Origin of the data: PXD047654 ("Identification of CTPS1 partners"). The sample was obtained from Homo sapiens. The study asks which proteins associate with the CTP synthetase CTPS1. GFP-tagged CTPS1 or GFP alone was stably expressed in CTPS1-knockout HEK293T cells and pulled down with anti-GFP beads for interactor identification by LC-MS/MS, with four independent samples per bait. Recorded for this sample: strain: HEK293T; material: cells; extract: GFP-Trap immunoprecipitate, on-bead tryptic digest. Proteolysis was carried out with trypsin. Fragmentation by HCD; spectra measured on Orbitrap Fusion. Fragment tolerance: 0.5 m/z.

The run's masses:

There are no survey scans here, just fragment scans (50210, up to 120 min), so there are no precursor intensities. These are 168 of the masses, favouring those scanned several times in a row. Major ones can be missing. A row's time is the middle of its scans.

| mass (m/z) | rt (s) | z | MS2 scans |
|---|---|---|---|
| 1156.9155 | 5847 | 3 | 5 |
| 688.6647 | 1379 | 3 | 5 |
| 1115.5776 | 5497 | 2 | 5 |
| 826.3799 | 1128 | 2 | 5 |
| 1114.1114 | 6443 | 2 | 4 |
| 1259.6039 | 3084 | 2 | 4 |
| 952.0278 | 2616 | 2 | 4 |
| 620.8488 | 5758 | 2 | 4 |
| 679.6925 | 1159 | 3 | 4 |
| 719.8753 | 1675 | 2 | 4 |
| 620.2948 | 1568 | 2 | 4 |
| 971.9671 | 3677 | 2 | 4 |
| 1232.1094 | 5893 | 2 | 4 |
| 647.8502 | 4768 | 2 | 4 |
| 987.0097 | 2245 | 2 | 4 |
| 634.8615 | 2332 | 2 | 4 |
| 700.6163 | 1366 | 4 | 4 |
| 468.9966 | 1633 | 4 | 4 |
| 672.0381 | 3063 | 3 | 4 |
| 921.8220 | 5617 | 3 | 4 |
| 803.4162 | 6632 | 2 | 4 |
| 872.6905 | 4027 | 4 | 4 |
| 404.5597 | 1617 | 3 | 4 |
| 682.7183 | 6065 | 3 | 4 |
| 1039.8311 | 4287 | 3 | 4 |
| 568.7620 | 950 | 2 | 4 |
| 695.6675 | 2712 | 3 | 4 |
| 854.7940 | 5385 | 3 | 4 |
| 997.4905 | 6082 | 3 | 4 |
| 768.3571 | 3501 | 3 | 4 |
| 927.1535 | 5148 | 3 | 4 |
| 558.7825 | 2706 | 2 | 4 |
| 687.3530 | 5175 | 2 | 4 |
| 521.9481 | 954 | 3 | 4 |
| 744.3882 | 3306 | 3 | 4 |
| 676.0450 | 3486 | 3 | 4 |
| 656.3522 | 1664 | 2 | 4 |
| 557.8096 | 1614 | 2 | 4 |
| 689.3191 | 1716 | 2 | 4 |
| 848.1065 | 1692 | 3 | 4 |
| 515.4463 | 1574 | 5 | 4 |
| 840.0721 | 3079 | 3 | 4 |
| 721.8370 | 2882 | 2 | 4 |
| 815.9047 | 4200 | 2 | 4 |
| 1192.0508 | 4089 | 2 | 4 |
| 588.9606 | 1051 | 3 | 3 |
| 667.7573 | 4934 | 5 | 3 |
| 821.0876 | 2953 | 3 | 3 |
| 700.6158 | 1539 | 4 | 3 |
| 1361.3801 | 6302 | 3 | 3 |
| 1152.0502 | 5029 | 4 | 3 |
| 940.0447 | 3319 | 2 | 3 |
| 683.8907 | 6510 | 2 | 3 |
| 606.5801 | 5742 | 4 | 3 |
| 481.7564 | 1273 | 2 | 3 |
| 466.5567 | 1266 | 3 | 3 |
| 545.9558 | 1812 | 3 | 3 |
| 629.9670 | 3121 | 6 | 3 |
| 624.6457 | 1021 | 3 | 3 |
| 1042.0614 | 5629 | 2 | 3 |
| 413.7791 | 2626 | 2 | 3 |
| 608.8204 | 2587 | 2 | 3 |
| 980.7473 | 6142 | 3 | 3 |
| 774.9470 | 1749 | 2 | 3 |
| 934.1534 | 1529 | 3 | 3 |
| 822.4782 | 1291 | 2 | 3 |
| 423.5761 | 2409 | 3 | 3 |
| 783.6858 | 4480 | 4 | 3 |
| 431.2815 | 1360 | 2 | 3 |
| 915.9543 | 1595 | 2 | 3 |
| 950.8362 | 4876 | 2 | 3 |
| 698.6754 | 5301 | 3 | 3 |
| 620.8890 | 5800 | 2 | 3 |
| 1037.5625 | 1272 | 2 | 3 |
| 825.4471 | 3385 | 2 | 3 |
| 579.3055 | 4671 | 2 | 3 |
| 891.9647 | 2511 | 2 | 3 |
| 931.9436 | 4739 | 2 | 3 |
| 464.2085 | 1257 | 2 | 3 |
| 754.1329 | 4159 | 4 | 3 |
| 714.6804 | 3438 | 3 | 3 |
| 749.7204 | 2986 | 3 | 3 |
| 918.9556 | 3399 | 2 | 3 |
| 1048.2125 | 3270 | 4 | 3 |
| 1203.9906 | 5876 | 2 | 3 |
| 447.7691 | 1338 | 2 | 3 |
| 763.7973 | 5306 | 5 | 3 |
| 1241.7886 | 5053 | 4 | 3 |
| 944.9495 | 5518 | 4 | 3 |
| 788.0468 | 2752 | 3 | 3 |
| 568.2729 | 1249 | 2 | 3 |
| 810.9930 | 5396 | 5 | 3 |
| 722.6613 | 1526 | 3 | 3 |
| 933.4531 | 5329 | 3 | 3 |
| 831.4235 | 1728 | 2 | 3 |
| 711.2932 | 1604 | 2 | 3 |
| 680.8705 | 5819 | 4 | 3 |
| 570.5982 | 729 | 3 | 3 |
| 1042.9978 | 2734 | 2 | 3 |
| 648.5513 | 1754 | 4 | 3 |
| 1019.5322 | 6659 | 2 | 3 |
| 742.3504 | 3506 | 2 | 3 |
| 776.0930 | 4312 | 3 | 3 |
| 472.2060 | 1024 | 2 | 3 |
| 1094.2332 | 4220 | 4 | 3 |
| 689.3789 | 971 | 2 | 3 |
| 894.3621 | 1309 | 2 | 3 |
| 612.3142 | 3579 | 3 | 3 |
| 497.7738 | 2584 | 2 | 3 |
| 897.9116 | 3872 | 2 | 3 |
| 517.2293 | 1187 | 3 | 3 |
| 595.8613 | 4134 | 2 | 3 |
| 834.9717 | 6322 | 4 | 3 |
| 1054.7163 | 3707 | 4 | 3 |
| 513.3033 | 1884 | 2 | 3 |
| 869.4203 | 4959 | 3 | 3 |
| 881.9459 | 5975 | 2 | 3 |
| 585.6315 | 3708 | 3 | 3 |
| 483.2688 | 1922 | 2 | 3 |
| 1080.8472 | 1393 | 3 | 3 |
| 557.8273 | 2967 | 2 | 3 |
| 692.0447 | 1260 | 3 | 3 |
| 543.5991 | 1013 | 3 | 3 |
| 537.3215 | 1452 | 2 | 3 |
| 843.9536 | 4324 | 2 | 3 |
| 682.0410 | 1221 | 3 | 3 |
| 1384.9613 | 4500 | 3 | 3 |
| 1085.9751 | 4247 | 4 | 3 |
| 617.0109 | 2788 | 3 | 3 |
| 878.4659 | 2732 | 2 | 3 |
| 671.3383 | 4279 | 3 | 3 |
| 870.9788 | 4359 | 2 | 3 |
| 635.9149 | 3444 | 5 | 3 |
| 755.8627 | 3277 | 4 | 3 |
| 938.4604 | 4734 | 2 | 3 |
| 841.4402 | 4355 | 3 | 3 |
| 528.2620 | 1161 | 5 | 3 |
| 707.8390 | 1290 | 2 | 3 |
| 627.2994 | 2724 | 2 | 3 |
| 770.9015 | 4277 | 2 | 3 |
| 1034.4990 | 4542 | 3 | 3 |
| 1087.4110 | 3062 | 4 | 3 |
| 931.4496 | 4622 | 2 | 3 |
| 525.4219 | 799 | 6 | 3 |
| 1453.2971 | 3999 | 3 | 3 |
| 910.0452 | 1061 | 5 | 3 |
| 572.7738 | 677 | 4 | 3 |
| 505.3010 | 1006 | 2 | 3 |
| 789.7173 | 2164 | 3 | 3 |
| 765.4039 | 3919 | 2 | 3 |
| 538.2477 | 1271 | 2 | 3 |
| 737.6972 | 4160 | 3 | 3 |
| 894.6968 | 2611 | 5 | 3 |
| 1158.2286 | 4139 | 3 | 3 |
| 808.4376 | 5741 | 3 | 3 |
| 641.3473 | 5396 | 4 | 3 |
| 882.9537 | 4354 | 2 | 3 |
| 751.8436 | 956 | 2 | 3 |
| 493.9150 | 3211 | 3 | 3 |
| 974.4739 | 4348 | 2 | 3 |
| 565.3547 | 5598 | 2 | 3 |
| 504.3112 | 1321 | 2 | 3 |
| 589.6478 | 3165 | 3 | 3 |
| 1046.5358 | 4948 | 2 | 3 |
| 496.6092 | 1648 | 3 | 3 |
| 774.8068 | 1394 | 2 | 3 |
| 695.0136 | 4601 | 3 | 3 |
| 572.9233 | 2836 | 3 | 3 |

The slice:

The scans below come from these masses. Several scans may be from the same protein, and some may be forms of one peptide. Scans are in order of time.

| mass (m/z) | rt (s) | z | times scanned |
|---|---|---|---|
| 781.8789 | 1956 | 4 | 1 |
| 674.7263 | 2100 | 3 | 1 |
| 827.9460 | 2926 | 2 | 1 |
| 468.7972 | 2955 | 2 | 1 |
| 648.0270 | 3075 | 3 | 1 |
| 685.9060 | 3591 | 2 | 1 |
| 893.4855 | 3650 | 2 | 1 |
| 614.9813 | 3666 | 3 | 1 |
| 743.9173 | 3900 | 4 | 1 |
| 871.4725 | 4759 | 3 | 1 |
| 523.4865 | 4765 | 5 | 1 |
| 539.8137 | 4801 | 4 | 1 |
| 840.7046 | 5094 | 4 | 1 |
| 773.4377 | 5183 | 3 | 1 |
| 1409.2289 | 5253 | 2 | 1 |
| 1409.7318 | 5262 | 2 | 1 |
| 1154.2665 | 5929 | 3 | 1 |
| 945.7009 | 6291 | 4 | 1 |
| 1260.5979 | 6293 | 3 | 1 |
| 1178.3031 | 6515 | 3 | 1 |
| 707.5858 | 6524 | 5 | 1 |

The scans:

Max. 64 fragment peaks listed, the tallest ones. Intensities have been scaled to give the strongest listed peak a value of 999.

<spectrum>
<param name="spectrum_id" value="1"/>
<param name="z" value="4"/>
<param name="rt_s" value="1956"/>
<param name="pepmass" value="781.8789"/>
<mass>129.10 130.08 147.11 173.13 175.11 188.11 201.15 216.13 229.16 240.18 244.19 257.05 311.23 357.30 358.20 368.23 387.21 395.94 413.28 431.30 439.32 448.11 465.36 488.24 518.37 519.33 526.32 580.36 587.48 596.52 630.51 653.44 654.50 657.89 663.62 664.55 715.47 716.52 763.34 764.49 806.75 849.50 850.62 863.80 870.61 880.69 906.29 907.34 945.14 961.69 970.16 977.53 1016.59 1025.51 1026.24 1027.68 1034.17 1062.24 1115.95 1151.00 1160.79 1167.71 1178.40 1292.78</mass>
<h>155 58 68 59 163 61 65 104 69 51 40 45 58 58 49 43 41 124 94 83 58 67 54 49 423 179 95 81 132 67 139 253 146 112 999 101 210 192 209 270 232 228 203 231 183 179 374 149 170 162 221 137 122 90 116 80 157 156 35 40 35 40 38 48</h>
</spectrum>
Top candidate: NTNTINNGTQQQAQSMTTTIKPGDDW[Trp->Kynurenin]KK
Confidence: 90%
Fragment annotation: 129.10 y1-H2O, 147.11 y1, 188.11 a2, 216.13 b2, 413.28 b4-H2O, 431.30 b4, 465.36 y3, 526.32 b5-H2O, 580.36 y4, 596.52 y10(2+), 806.75 y14(2+), 849.50 y7, 870.61 y15(2+), 906.29 y16(2+), 970.16 y17(2+), 977.53 y8, 1034.17 y18(2+), 1292.78 y11

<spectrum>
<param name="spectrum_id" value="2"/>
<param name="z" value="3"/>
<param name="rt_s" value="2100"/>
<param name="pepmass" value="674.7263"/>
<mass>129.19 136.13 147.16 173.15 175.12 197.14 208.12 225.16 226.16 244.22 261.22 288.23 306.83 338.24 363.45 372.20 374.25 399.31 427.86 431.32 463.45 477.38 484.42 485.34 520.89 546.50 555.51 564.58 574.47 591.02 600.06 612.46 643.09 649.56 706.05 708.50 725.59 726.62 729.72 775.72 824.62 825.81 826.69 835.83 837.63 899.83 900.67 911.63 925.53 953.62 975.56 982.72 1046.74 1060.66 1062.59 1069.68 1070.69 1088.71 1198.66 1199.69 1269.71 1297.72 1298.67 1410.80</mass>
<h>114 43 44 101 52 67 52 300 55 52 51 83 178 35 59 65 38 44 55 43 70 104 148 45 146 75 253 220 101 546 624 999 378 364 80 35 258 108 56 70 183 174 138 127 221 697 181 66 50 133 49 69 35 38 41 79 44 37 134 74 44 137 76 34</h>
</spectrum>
Top candidate: SHFTRPAGVSSAVIPVLRK
Confidence: 99%
Fragment annotation: 129.19 y1-H2O, 147.16 y1, 197.14 a2, 225.16 b2, 306.83 y5(2+), 363.45 y6(2+), 372.20 b3, 427.86 b8(2+), 477.38 b9(2+), 520.89 b10(2+), 555.51 b11-H2O(2+), 564.58 b11(2+), 574.47 b17(3+), 591.02 b12-H2O(2+), 600.06 b12(2+), 612.46 y5, 649.56 b13(2+), 706.05 b14(2+), 725.59 y6, 726.62 y6 13C, 775.72 y15(2+), 824.62 y7, 899.83 y17(2+), 953.62 b9, 982.72 y9, 1069.68 y10, 1070.69 y10 13C, 1198.66 b12, 1199.69 b12 13C, 1297.72 b13, 1298.67 b13 13C, 1410.80 b14

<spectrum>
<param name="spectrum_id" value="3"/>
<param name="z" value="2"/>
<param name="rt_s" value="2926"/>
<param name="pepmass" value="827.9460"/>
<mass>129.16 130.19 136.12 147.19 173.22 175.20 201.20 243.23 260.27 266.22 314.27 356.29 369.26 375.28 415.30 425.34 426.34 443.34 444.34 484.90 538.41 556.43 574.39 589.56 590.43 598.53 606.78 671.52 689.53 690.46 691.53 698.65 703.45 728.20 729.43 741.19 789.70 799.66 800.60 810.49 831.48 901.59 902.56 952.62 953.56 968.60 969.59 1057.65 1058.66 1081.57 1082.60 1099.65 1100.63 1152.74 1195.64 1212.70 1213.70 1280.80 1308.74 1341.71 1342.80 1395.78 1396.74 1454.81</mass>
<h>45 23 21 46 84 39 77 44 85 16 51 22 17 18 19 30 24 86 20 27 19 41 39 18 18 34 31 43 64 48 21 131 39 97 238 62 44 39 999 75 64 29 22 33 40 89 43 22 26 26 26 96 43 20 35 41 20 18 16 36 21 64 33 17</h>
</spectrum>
Top candidate: SILEIMHKEAQDIK
Confidence: 99%
Fragment annotation: 129.16 y1-H2O, 147.19 y1, 173.22 a2, 201.20 b2, 243.23 y2-NH3, 260.27 y2, 314.27 b3, 375.28 y3, 415.30 a4, 425.34 b4-H2O, 443.34 b4, 444.34 b4 13C, 484.90 y8(2+), 538.41 b5-H2O, 574.39 y5, 671.52 y11(2+), 698.65 b12(2+), 703.45 y6, 728.20 y12(2+), 831.48 y7, 952.62 b8, 968.60 y8, 969.59 y8 13C, 1082.60 y9-NH3, 1099.65 y9, 1100.63 y9 13C, 1152.74 b10, 1195.64 y10-NH3, 1212.70 y10, 1213.70 y10 13C, 1280.80 b11, 1341.71 y11, 1342.80 y11 13C, 1395.78 b12, 1396.74 b12 13C, 1454.81 y12

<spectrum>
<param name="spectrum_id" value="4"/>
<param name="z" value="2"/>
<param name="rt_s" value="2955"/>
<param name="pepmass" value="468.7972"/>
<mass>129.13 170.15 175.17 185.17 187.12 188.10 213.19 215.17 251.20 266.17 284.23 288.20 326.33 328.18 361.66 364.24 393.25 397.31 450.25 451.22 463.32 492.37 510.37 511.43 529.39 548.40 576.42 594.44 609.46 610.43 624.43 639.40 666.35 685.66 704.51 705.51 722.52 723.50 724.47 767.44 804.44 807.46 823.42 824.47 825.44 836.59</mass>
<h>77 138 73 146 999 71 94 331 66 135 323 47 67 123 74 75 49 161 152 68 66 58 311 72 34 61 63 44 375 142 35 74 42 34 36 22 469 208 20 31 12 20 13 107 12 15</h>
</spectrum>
Top candidate: DVLVLLHK
Confidence: 99%
Fragment annotation: 129.13 y1-H2O, 187.12 a2, 215.17 b2, 266.17 y2-H2O, 284.23 y2, 328.18 b3, 397.31 y3, 492.37 y4-H2O, 510.37 y4, 511.43 y4 13C, 609.46 y5, 610.43 y5 13C, 704.51 y6-H2O, 722.52 y6, 723.50 y6 13C

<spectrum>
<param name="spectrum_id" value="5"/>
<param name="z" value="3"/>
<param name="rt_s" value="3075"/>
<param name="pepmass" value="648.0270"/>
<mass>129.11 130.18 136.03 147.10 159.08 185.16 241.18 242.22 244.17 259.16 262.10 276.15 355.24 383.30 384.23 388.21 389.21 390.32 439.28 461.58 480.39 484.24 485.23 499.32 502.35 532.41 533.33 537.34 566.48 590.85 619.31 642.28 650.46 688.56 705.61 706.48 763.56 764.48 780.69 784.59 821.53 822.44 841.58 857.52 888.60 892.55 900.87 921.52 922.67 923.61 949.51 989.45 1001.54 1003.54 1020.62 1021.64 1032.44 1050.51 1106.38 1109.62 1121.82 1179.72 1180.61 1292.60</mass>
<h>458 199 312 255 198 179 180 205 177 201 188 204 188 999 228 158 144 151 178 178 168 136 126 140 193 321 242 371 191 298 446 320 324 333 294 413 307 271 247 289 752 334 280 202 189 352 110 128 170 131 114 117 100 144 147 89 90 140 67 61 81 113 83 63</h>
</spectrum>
Top candidate: RLLPPEDTQELIFKDK
Confidence: 99%
Fragment annotation: 129.11 y1-H2O or a1, 136.03 b2(2+), 147.10 y1, 242.22 a2, 244.17 y2-H2O, 262.10 y2, 355.24 a3, 383.30 b3, 384.23 b3 13C, 390.32 y3, 480.39 b4, 537.34 y4, 619.31 y10(2+), 642.28 p-H2O(3+), 650.46 y5, 706.48 b6, 763.56 y6, 780.69 y13(2+), 821.53 b7, 822.44 b7 13C, 892.55 y7, 922.67 b8, 1003.54 y8-NH3, 1020.62 y8, 1021.64 y8 13C, 1050.51 b9, 1179.72 b10, 1180.61 b10 13C, 1292.60 b11

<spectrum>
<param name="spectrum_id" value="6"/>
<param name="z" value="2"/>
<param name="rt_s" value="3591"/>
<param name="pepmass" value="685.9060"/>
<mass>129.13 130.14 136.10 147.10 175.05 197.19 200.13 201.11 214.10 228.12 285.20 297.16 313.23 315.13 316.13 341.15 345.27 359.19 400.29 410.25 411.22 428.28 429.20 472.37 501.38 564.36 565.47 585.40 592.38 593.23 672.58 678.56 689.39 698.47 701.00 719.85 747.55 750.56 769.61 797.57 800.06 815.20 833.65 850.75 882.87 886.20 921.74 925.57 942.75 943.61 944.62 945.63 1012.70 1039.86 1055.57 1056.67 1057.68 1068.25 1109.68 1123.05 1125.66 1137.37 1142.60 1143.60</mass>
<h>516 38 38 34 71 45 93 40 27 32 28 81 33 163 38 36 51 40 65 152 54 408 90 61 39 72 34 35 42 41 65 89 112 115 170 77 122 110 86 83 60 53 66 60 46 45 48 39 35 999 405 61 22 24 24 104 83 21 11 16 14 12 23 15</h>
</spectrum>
Top candidate: DAKIPVSGPFLVK
Confidence: 99%
Fragment annotation: 129.13 y1-H2O, 147.10 y1, 228.12 y2-H2O, 297.16 b3-H2O, 315.13 b3, 359.19 y3, 400.29 a4, 410.25 b4-H2O, 428.28 b4, 429.20 b4 13C, 472.37 y9(2+), 585.40 y5-H2O, 747.55 y7, 750.56 b8-H2O, 925.57 y9-H2O, 943.61 y9, 944.62 y9 13C, 1012.70 b10, 1056.67 y10, 1057.68 y10 13C, 1125.66 b11

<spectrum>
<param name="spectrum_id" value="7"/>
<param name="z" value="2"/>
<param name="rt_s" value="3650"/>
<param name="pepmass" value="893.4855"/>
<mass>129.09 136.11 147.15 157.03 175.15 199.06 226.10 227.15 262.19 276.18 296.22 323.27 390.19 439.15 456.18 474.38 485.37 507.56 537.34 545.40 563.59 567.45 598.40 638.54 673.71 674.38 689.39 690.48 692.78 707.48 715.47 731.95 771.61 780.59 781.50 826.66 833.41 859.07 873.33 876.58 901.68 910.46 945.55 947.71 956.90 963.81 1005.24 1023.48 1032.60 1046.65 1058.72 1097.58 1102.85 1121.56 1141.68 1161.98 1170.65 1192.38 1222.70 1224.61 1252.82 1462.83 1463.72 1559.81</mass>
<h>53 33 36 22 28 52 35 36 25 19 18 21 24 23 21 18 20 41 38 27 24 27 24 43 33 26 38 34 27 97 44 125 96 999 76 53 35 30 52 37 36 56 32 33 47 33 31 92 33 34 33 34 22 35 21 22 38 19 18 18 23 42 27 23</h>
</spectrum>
Compared with scan 5, this peptide measures about 156.10 Da lighter. The peaks in common include scan 5's y1, y2, y3, y4 and y13(2+). Shifted by that mass: scan 5's b3 to 227.15 (b2 here), b10 to 1023.48 (b9 here).
Top candidate: LLPPEDTQELIFKDK
Confidence: 99%
Fragment annotation: 129.09 y1-H2O, 147.15 y1, 227.15 b2, 262.19 y2, 296.22 a3, 390.19 y3, 537.34 y4, 731.95 y12(2+), 771.61 y13-H2O(2+), 780.59 y13(2+), 876.58 b8-H2O, 1023.48 b9, 1121.56 y9, 1462.83 y12, 1463.72 y12 13C, 1559.81 y13

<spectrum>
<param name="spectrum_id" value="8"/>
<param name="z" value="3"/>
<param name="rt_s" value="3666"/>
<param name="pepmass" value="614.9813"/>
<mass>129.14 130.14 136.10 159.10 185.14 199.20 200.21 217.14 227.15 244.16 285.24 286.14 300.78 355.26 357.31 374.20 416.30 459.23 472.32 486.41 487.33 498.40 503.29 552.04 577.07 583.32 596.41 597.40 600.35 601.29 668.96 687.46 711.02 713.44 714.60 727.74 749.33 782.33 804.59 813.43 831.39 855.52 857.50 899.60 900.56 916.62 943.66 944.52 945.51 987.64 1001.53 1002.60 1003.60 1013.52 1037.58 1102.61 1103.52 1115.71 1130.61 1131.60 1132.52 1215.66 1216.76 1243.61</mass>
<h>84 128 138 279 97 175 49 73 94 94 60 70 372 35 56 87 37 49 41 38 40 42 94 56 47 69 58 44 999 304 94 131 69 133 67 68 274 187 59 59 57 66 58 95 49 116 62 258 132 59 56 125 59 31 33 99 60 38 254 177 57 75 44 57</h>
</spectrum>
Top candidate: FNRYYSLWIPEQAR
Confidence: 90%
Fragment annotation: 136.10 imm. Y, 159.10 imm. W, 244.16 b2-H2O, 300.78 y5(2+), 374.20 y3, 416.30 b6(2+), 503.29 y4, 583.32 y5-NH3, 600.35 y5, 601.29 y5 13C, 713.44 y6, 714.60 y6 13C, 813.43 b6-H2O, 831.39 b6, 899.60 y7, 900.56 y7 13C, 944.52 b7, 945.51 b7 13C, 1102.61 a8, 1130.61 b8, 1131.60 b8 13C, 1243.61 b9

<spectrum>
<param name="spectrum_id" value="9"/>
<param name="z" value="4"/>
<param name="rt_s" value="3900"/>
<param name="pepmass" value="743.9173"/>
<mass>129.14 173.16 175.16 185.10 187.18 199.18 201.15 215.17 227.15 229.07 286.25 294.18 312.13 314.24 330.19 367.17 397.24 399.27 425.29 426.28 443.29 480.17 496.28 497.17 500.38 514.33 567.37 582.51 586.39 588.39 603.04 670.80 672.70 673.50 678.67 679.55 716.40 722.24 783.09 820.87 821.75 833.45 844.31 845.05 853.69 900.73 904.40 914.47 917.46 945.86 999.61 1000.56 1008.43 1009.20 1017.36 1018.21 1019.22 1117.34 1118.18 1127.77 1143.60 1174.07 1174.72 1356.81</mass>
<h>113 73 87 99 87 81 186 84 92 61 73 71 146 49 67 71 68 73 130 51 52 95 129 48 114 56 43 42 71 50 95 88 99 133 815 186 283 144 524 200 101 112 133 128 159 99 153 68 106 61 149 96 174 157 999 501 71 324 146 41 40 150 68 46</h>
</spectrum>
Top candidate: EVTLALLSLPETHLVTQQPTKSPGKER
Confidence: 99%
Fragment annotation: 175.16 y1, 201.15 a2, 229.07 b2, 286.25 y2-H2O, 312.13 b3-H2O, 330.19 b3, 425.29 b4-H2O, 426.28 b4-H2O 13C, 443.29 b4, 496.28 b5-H2O, 497.17 b5-H2O 13C, 500.38 y9(2+), 514.33 b5, 586.39 y5, 603.04 y16(3+), 673.50 y6, 678.67 y18(3+), 716.40 y19(3+), 783.09 y21(3+), 853.69 y15(2+), 904.40 y16(2+), 914.47 b17-H2O(2+), 999.61 y9, 1000.56 y9 13C, 1017.36 y18(2+), 1117.34 y20(2+), 1127.77 y10, 1174.07 y21(2+), 1356.81 y12

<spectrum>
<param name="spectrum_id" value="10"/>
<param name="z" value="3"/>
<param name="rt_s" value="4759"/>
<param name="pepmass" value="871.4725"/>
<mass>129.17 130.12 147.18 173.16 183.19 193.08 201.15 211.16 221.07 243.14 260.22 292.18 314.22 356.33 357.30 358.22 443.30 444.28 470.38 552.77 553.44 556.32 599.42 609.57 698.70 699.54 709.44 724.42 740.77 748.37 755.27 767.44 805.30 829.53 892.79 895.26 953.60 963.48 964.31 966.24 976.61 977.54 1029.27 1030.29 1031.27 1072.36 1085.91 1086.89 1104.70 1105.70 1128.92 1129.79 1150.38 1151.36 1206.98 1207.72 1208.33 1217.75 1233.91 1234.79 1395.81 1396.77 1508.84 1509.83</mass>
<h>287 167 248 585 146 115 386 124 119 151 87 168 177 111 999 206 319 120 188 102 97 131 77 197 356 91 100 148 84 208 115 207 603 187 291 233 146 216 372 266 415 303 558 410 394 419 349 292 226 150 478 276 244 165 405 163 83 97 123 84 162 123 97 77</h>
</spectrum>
Against scan 3, this peptide measures about 957.52 Da heavier. The peaks in common include scan 3's b2, b3, b4, b12, b12(2+), y1 and y2. Moved by the same mass, divided by the ion's charge: scan 3's y8(2+) to 963.48 (y16(2+) here), y11(2+) to 1150.38 (y19(2+) here), y12(2+) to 1206.98 (y20(2+) here).
Top candidate: SILEIMHKEAQDIKFTEEIPLK
Confidence: 99%
Fragment annotation: 129.17 y1-H2O, 147.18 y1, 173.16 a2, 183.19 b2-H2O, 201.15 b2, 243.14 y2-NH3, 260.22 y2, 314.22 b3, 357.30 y3, 358.22 y3 13C, 443.30 b4, 444.28 b4 13C, 470.38 y4, 556.32 b5, 599.42 y5, 609.57 y10(2+), 698.70 b12(2+), 724.42 y18(3+), 755.27 b13(2+), 767.44 y19(3+), 829.53 y7, 892.79 b15(2+), 895.26 y15(2+), 963.48 y16(2+), 976.61 y8, 977.54 y8 13C, 1029.27 y17(2+), 1072.36 b18(2+), 1085.91 y18(2+), 1104.70 y9, 1105.70 y9 13C, 1128.92 b19(2+), 1150.38 y19(2+), 1206.98 y20(2+), 1217.75 y10, 1233.91 b21(2+), 1395.81 b12, 1396.77 b12 13C, 1508.84 b13, 1509.83 b13 13C

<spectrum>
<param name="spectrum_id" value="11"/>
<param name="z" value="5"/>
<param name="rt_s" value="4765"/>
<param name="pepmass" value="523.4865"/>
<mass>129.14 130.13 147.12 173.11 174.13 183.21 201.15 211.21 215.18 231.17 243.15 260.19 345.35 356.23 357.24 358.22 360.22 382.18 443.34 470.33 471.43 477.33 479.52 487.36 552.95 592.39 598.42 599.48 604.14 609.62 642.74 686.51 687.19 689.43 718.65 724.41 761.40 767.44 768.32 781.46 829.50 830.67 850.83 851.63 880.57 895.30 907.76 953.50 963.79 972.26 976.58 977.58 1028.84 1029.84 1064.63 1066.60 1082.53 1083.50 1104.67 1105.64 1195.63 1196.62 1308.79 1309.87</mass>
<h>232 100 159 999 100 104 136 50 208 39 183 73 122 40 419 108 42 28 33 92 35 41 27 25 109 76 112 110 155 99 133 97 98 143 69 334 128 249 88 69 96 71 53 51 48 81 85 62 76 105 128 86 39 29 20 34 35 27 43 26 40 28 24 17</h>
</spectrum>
Top candidate: SILEIMHKEAQDIKFTEEIPLK isolated at M+1
Confidence: 99%
Fragment annotation: 129.14 y1-H2O, 147.12 y1, 173.11 a2, 183.21 b2-H2O, 201.15 b2, 243.15 y2-NH3, 260.19 y2, 357.24 y3, 358.22 y3 13C, 443.34 b4, 470.33 y4, 471.43 y4 13C, 552.95 y9(2+), 609.62 y10(2+), 642.74 y16(3+), 686.51 y17(3+), 689.43 b12-H2O(2+), 724.41 y18(3+), 767.44 y19(3+), 829.50 y7, 895.30 y15(2+), 963.79 y16(2+), 976.58 y8, 977.58 y8 13C, 1064.63 b9-NH3, 1104.67 y9, 1105.64 y9 13C

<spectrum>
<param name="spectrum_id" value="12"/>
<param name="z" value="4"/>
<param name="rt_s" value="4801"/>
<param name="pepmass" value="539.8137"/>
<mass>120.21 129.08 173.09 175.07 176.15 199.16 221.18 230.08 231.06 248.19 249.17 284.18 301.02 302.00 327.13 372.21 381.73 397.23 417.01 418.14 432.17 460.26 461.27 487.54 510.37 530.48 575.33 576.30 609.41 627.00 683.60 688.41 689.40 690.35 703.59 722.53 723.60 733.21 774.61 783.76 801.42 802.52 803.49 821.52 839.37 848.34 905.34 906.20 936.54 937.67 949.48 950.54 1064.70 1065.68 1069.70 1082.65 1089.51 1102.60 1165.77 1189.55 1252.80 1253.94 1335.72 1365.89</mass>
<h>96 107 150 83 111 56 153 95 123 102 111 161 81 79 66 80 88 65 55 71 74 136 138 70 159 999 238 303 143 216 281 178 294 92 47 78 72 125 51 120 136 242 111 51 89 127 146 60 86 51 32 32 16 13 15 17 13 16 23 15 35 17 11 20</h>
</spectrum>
Relative to scan 4, the neutral mass is about 1219.65 Da heavier. Shared peaks include that scan's y2, y3, y4, y5 and y6.
Top candidate: FTVNETVLSTKDVLVLLHK
Confidence: 99%
Fragment annotation: 120.21 imm. F, 129.08 y1-H2O, 199.16 y3(2+), 221.18 a2, 231.06 b2-H2O, 249.17 b2, 284.18 y2, 397.23 y3, 487.54 b9-H2O(2+), 510.37 y4, 609.41 y5, 627.00 y11(2+), 683.60 y12(2+), 722.53 y6, 733.21 y13(2+), 783.76 y14(2+), 821.52 y7, 848.34 y15(2+), 905.34 y16(2+), 936.54 y8, 937.67 y8 13C, 1064.70 y9, 1065.68 y9 13C, 1165.77 y10, 1252.80 y11, 1253.94 y11 13C, 1335.72 b12, 1365.89 y12

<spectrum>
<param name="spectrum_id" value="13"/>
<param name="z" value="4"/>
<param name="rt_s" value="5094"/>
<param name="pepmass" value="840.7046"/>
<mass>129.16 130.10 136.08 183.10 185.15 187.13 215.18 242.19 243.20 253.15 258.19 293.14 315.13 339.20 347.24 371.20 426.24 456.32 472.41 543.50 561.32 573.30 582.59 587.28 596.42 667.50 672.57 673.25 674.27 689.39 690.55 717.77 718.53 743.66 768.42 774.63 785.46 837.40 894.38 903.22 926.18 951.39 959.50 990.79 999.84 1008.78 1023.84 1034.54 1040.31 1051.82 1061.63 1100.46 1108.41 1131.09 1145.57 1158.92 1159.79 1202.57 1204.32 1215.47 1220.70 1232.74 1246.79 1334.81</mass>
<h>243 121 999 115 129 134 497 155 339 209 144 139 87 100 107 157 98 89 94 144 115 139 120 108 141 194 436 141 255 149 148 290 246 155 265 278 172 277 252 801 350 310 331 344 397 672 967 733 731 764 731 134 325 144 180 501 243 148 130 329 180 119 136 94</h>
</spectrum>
Top candidate: IEQDTDTKITISPLQELTLYNPERTITVK
Confidence: 99%
Fragment annotation: 129.16 y1-H2O, 136.08 imm. Y, 215.18 a2, 243.20 b2, 347.24 y3, 371.20 b3, 472.41 y8(2+), 561.32 y5, 573.30 b10(2+), 587.28 b5, 667.50 y11(2+), 672.57 y17(3+), 673.25 b12(2+), 674.27 a6, 774.63 y13(2+), 785.46 b7-H2O, 903.22 y15(2+), 959.50 y16(2+), 1040.31 y27(3+), 1051.82 y18(2+), 1061.63 b19-H2O(2+), 1108.41 y19(2+), 1145.57 b10, 1158.92 y20(2+), 1202.57 y10-H2O, 1215.47 y21(2+), 1220.70 y10

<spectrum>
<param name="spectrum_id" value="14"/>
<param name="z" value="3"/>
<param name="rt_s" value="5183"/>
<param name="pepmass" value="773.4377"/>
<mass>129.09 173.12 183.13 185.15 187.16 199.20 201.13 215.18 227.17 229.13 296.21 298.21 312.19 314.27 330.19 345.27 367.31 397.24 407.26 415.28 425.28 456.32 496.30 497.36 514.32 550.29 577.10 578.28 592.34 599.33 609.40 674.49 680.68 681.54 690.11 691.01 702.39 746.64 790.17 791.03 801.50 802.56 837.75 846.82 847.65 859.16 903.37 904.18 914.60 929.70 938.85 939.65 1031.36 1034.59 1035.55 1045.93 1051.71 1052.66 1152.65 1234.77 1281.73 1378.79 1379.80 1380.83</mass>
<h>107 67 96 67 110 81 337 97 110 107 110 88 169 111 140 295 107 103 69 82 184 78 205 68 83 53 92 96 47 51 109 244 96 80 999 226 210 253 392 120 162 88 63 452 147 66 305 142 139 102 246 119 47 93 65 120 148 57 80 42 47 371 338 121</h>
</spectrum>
Relative to scan 9, this peptide measures about 654.35 Da lighter. Shared peaks include that scan's b2, b3 and b5. Shifted by that mass, divided by the ion's charge: that scan's y9 to 345.27 (y3 here), y9(2+) to 173.12 (y3(2+) here), y12 to 702.39 (y6 here), y16(2+) to 577.10 (y10(2+) here), y18(2+) to 690.11 (y12(2+) here).
Top candidate: EVTLALLSLPETHLVTQQPTK
Confidence: 99%
Fragment annotation: 129.09 y1-H2O, 173.12 y3(2+), 201.13 a2, 229.13 b2, 312.19 b3-H2O, 314.27 b6(2+), 330.19 b3, 345.27 y3, 415.28 a4, 425.28 b4-H2O, 456.32 y4-NH3, 496.30 b5-H2O, 497.36 b5-H2O 13C, 514.32 b5, 577.10 y10(2+), 599.33 a6, 609.40 b6-H2O, 690.11 y12(2+), 702.39 y6, 746.64 y13(2+), 790.17 y14(2+), 801.50 y7, 802.56 y7 13C, 837.75 y15-H2O(2+), 846.82 y15(2+), 903.37 y16(2+), 914.60 y8, 929.70 y17-H2O(2+), 938.85 y17(2+), 1034.59 y9-NH3, 1035.55 y9-NH3 13C, 1045.93 y19(2+), 1051.71 y9, 1052.66 y9 13C, 1152.65 y10, 1281.73 y11, 1378.79 y12, 1379.80 y12 13C

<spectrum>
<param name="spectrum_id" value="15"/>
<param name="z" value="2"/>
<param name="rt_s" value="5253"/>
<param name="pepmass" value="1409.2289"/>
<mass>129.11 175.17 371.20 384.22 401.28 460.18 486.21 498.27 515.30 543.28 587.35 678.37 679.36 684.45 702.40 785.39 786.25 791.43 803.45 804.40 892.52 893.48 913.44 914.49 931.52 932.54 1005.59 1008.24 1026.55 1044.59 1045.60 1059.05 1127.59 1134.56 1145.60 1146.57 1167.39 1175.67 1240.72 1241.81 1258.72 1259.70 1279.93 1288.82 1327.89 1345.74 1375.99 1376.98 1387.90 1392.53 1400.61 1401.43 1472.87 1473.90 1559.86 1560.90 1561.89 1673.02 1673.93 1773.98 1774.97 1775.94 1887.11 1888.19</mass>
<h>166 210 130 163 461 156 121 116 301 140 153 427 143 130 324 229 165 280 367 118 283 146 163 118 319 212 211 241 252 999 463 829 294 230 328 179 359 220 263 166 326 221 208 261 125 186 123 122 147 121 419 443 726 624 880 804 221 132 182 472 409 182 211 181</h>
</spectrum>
Compared with scan 13, this peptide measures about 542.35 Da lighter. The peaks in common include that scan's b3, b5 and b10. Shifted by that mass: scan 13's y10 to 678.37 (y5 here).
Top candidate: IEQDTDTKITISPLQELTLYNPER
Confidence: 99%
Fragment annotation: 175.17 y1, 371.20 b3, 384.22 y3-NH3, 401.28 y3, 486.21 b4, 498.27 y4-NH3, 515.30 y4, 587.35 b5, 678.37 y5, 679.36 y5 13C, 684.45 b6-H2O, 702.40 b6, 785.39 b7-H2O, 791.43 y6, 803.45 b7, 804.40 b7 13C, 892.52 y7, 893.48 y7 13C, 913.44 b8-H2O, 931.52 b8, 932.54 b8 13C, 1005.59 y8, 1008.24 y17(2+), 1026.55 b9-H2O, 1044.59 b9, 1045.60 b9 13C, 1059.05 y18(2+), 1127.59 b10-H2O, 1134.56 y9, 1145.60 b10, 1146.57 b10 13C, 1240.72 b11-H2O, 1241.81 b11-H2O 13C, 1258.72 b11, 1259.70 b11 13C, 1345.74 b12, 1400.61 p-H2O(2+), 1472.87 y12, 1473.90 y12 13C, 1559.86 y13, 1560.90 y13 13C, 1673.02 y14, 1773.98 y15, 1774.97 y15 13C, 1887.11 y16, 1888.19 y16 13C

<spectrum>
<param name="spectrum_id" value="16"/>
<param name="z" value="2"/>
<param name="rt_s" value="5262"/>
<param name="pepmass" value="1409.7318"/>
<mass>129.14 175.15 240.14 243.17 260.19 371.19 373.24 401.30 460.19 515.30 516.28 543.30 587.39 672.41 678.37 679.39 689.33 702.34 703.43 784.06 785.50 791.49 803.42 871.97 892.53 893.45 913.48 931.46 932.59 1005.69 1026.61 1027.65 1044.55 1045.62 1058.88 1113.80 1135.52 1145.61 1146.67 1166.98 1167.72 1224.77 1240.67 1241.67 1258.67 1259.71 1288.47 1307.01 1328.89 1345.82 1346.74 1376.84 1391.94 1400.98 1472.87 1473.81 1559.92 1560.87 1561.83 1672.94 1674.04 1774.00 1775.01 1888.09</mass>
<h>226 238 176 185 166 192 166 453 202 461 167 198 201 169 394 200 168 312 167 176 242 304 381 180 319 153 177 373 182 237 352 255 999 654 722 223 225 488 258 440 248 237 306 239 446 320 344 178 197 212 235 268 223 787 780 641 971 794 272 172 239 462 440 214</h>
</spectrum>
Top candidate: IEQDTDTKITISPLQELTLYNPER isolated at M+1
Confidence: 98%
Fragment annotation: 175.15 y1, 243.17 b2, 371.19 b3, 401.30 y3, 515.30 y4, 516.28 y4 13C, 587.39 b5, 678.37 y5, 679.39 y5 13C, 702.34 b6, 703.43 b6 13C, 785.50 b7-H2O, 791.49 y6, 803.42 b7, 892.53 y7, 893.45 y7 13C, 913.48 b8-H2O, 931.46 b8, 932.59 b8 13C, 1005.69 y8, 1026.61 b9-H2O, 1027.65 b9-H2O 13C, 1044.55 b9, 1045.62 b9 13C, 1058.88 y18(2+), 1145.61 b10, 1146.67 b10 13C, 1166.98 y20(2+), 1240.67 b11-H2O, 1258.67 b11, 1259.71 b11 13C, 1288.47 y22(2+), 1345.82 b12, 1472.87 y12, 1473.81 y12 13C, 1559.92 y13, 1560.87 y13 13C, 1672.94 y14, 1774.00 y15, 1775.01 y15 13C

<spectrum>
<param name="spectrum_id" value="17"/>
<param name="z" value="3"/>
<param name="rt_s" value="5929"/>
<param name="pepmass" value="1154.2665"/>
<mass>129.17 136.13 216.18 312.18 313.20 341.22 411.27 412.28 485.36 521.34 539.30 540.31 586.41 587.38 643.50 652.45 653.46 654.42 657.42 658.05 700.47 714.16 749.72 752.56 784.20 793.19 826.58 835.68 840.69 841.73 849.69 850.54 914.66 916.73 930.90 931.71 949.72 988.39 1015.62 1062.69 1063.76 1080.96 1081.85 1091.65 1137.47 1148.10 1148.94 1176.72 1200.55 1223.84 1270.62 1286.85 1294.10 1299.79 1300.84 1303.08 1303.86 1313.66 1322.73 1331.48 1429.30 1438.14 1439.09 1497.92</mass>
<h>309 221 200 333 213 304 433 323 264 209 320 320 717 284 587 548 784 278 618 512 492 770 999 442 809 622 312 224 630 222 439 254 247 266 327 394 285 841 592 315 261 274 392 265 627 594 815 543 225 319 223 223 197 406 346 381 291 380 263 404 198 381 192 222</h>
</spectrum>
Top candidate: VRFFTGQLLNHIASLYNWNGITDVNPENVK isolated at M+1
Confidence: 90%
Fragment annotation: 136.13 imm. Y, 586.41 y5, 587.38 y5 13C, 657.42 b11(2+), 700.47 y6, 714.16 b12(2+), 749.72 b13(2+), 793.19 b14(2+), 840.69 b15-H2O(2+), 849.69 b15(2+), 914.66 y8, 930.90 b16(2+), 949.72 b8, 988.39 b17(2+), 1015.62 y9, 1062.69 b9, 1063.76 b9 13C, 1080.96 b18(2+), 1148.10 p-H2O(3+), 1176.72 b10, 1299.79 y12, 1300.84 y12 13C, 1313.66 b11, 1331.48 b23(2+), 1438.14 b25(2+), 1497.92 b13

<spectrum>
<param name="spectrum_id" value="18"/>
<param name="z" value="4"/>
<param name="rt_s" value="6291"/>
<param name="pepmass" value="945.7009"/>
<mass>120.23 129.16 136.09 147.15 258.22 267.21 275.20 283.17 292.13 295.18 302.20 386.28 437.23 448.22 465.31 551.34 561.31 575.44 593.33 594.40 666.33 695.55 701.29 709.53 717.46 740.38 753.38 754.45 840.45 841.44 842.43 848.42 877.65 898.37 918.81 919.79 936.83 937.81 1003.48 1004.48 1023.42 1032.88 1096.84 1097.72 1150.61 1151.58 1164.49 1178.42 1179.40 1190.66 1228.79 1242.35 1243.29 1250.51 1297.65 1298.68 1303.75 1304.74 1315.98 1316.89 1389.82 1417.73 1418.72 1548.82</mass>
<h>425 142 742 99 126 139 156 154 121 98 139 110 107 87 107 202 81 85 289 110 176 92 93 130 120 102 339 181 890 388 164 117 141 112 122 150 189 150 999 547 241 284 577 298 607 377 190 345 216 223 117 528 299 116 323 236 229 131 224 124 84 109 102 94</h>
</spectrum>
Top candidate: VSNFLLSHEYLNMDKVPGFYQFFYSSDFEQK
Confidence: 99%
Fragment annotation: 120.23 imm. F, 129.16 y1-H2O, 136.09 imm. Y, 147.15 y1, 258.22 y2-NH3, 275.20 y2, 283.17 b3-H2O, 386.28 y3-H2O, 448.22 b4, 551.34 y4, 561.31 b5, 666.33 y5, 709.53 b12(2+), 753.38 y6, 754.45 y6 13C, 840.45 y7, 841.44 y7 13C, 877.65 b22(3+), 918.81 y22(3+), 1003.48 y8, 1004.48 y8 13C, 1023.42 b18(2+), 1096.84 b19(2+), 1150.61 y9, 1151.58 y9 13C, 1178.42 b20(2+), 1190.66 b10, 1242.35 b21(2+), 1297.65 y10, 1298.68 y10 13C, 1303.75 b11, 1304.74 b11 13C, 1315.98 b22(2+), 1417.73 b12, 1418.72 b12 13C, 1548.82 b13

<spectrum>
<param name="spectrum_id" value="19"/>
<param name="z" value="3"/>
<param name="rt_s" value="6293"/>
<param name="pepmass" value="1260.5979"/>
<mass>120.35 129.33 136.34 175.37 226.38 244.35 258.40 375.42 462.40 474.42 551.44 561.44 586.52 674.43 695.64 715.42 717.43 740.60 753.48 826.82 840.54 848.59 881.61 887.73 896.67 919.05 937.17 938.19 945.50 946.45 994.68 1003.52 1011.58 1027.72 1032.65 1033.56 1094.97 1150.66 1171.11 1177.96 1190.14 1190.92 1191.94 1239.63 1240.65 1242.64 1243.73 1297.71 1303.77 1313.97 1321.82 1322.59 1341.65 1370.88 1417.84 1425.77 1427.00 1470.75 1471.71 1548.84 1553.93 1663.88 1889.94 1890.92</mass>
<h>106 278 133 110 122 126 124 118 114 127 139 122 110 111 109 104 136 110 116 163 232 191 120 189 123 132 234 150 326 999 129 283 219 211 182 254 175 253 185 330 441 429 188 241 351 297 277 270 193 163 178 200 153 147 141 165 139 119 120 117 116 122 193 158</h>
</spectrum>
Same neutral mass as scan 18, in a different charge state and at about the same time. Shared peaks include that scan's b13, b20(2+), y4, y6, y7, y8, y9 and y10.
Top candidate: VSNFLLSHEYLNMDKVPGFYQFFYSSDFEQK
Confidence: 99%
Fragment annotation: 120.35 imm. F, 136.34 imm. Y, 551.44 y4, 561.44 b5, 674.43 b6, 753.48 y6, 826.82 y20(3+), 840.54 y7, 881.61 b8-NH3, 887.73 b15-H2O(2+), 896.67 b15(2+), 945.50 y15(2+), 946.45 b16(2+), 994.68 b17(2+), 1003.52 y8, 1027.72 b9, 1150.66 y9, 1177.96 b20(2+), 1297.71 y10, 1303.77 b11, 1417.84 b12, 1425.77 y11, 1470.75 b24(2+), 1548.84 b13, 1553.93 y25(2+), 1663.88 b14, 1889.94 y15, 1890.92 y15 13C

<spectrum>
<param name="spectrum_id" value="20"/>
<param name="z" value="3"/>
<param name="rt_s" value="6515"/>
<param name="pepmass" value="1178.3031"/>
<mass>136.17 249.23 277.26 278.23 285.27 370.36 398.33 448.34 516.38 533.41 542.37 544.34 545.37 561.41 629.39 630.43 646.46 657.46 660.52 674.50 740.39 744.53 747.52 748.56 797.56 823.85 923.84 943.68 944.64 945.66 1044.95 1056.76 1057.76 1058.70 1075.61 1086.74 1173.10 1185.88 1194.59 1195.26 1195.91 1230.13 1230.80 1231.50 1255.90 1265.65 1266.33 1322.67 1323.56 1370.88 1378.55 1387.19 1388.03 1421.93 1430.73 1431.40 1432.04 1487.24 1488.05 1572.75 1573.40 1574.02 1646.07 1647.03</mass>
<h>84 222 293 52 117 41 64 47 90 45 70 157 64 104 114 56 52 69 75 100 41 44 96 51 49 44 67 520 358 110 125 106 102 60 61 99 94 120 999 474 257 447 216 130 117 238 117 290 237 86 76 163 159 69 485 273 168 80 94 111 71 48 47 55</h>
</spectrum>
Compared with scan 6, the neutral mass is about 2162.09 Da heavier. The peaks in common include scan 6's y7, y9 and y10.
Top candidate: LYIGNLSENAAPSDLESIFKDAKIPVSGPFLVK
Confidence: 99%
Fragment annotation: 136.17 imm. Y, 249.23 a2, 277.26 b2, 533.41 a5, 544.34 b5-NH3, 545.37 b5-NH3 13C, 561.41 b5, 646.46 a6, 657.46 b6-NH3, 660.52 y6, 674.50 b6, 744.53 b7-NH3, 747.52 y7, 748.56 y7 13C, 823.85 y15(2+), 923.84 y17(2+), 943.68 y9, 1044.95 y19(2+), 1056.76 y10, 1075.61 b10, 1086.74 y31(3+), 1194.59 y22(2+), 1230.13 y23(2+), 1255.90 y12, 1265.65 y24(2+), 1322.67 y25(2+), 1370.88 y13, 1387.19 y26(2+), 1430.73 y27(2+), 1487.24 y28(2+), 1572.75 y30(2+), 1646.07 y15, 1647.03 y15 13C

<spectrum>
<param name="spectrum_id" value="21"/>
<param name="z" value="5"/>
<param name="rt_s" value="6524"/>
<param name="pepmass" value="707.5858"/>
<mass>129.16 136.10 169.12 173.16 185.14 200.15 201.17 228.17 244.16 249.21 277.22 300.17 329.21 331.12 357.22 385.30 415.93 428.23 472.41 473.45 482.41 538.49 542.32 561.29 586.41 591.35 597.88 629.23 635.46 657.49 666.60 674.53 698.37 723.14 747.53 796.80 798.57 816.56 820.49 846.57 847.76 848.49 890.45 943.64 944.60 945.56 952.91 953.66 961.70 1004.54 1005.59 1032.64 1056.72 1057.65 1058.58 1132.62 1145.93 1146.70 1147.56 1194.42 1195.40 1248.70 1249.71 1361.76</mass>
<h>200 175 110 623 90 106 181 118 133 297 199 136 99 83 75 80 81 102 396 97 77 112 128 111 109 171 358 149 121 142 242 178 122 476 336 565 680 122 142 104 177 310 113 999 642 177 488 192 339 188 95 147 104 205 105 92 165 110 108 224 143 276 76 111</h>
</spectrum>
Top candidate: LYIGNLSENAAPSDLESIFKDAKIPVSGPFLVK isolated at M+1
Confidence: 90%
Fragment annotation: 129.16 y1-H2O, 136.10 imm. Y, 228.17 y2-H2O, 249.21 a2, 277.22 b2, 472.41 y9(2+), 538.49 b10(2+), 561.29 b5, 586.41 y5-NH3, 674.53 b6, 747.53 y7, 796.80 y22(3+), 846.57 y8, 890.45 b8, 943.64 y9, 1004.54 b9, 1005.59 b9 13C, 1056.72 y10, 1057.65 b10-H2O, 1145.93 y21(2+), 1194.42 y22(2+)

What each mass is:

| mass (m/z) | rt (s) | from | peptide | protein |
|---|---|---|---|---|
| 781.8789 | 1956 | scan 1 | NTNTINNGTQQQAQSMTTTIKPGDDW[Trp->Kynurenin]KK | DDX6 |
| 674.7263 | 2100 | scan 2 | SHFTRPAGVSSAVIPVLRK | URB1 |
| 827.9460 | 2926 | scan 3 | SILEIMHKEAQDIK | IGF2BP3 |
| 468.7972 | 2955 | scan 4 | DVLVLLHK | URB1 |
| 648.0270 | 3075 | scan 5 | RLLPPEDTQELIFKDK | URB1 |
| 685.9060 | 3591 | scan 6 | DAKIPVSGPFLVK | IGF2BP3 |
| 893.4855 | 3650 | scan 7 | LLPPEDTQELIFKDK | URB1 |
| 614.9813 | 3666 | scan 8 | FNRYYSLWIPEQAR | URB1 |
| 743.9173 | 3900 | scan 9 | EVTLALLSLPETHLVTQQPTKSPGKER | URB1 |
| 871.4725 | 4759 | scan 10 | SILEIMHKEAQDIKFTEEIPLK | IGF2BP3 |
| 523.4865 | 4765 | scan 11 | SILEIMHKEAQDIKFTEEIPLK isolated at M+1 | IGF2BP3 |
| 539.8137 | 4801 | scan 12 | FTVNETVLSTKDVLVLLHK | URB1 |
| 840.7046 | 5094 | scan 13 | IEQDTDTKITISPLQELTLYNPERTITVK | IGF2BP3 |
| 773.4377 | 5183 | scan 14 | EVTLALLSLPETHLVTQQPTK | URB1 |
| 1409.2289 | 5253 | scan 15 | IEQDTDTKITISPLQELTLYNPER | IGF2BP3 |
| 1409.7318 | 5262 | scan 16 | IEQDTDTKITISPLQELTLYNPER isolated at M+1 | IGF2BP3 |
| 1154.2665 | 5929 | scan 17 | VRFFTGQLLNHIASLYNWNGITDVNPENVK isolated at M+1 | URB1 |
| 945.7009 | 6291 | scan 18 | VSNFLLSHEYLNMDKVPGFYQFFYSSDFEQK | URB1 |
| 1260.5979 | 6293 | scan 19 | VSNFLLSHEYLNMDKVPGFYQFFYSSDFEQK | URB1 |
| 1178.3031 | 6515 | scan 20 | LYIGNLSENAAPSDLESIFKDAKIPVSGPFLVK | IGF2BP3 |
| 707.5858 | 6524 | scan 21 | LYIGNLSENAAPSDLESIFKDAKIPVSGPFLVK isolated at M+1 | IGF2BP3 |

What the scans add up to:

- Scans 2, 4, 5, 7, 8, 9, 12, 14, 17, 18 and 19: 10 peptides of Nucleolar pre-ribosomal-associated protein 1 (URB1, O60287). These scans cover residues 263-292, 855-868, 1122-1148, 1282-1300, 1614-1629, 1752-1782 and 1966-1984 of its 2271 residues.
- Scans 3, 6, 10, 11, 13, 15, 16, 20 and 21: 6 peptides of Insulin-like growth factor 2 mRNA-binding protein 3 (IGF2BP3, O00425). These scans cover residues 4-36, 259-280 and 302-330 of its 579 residues.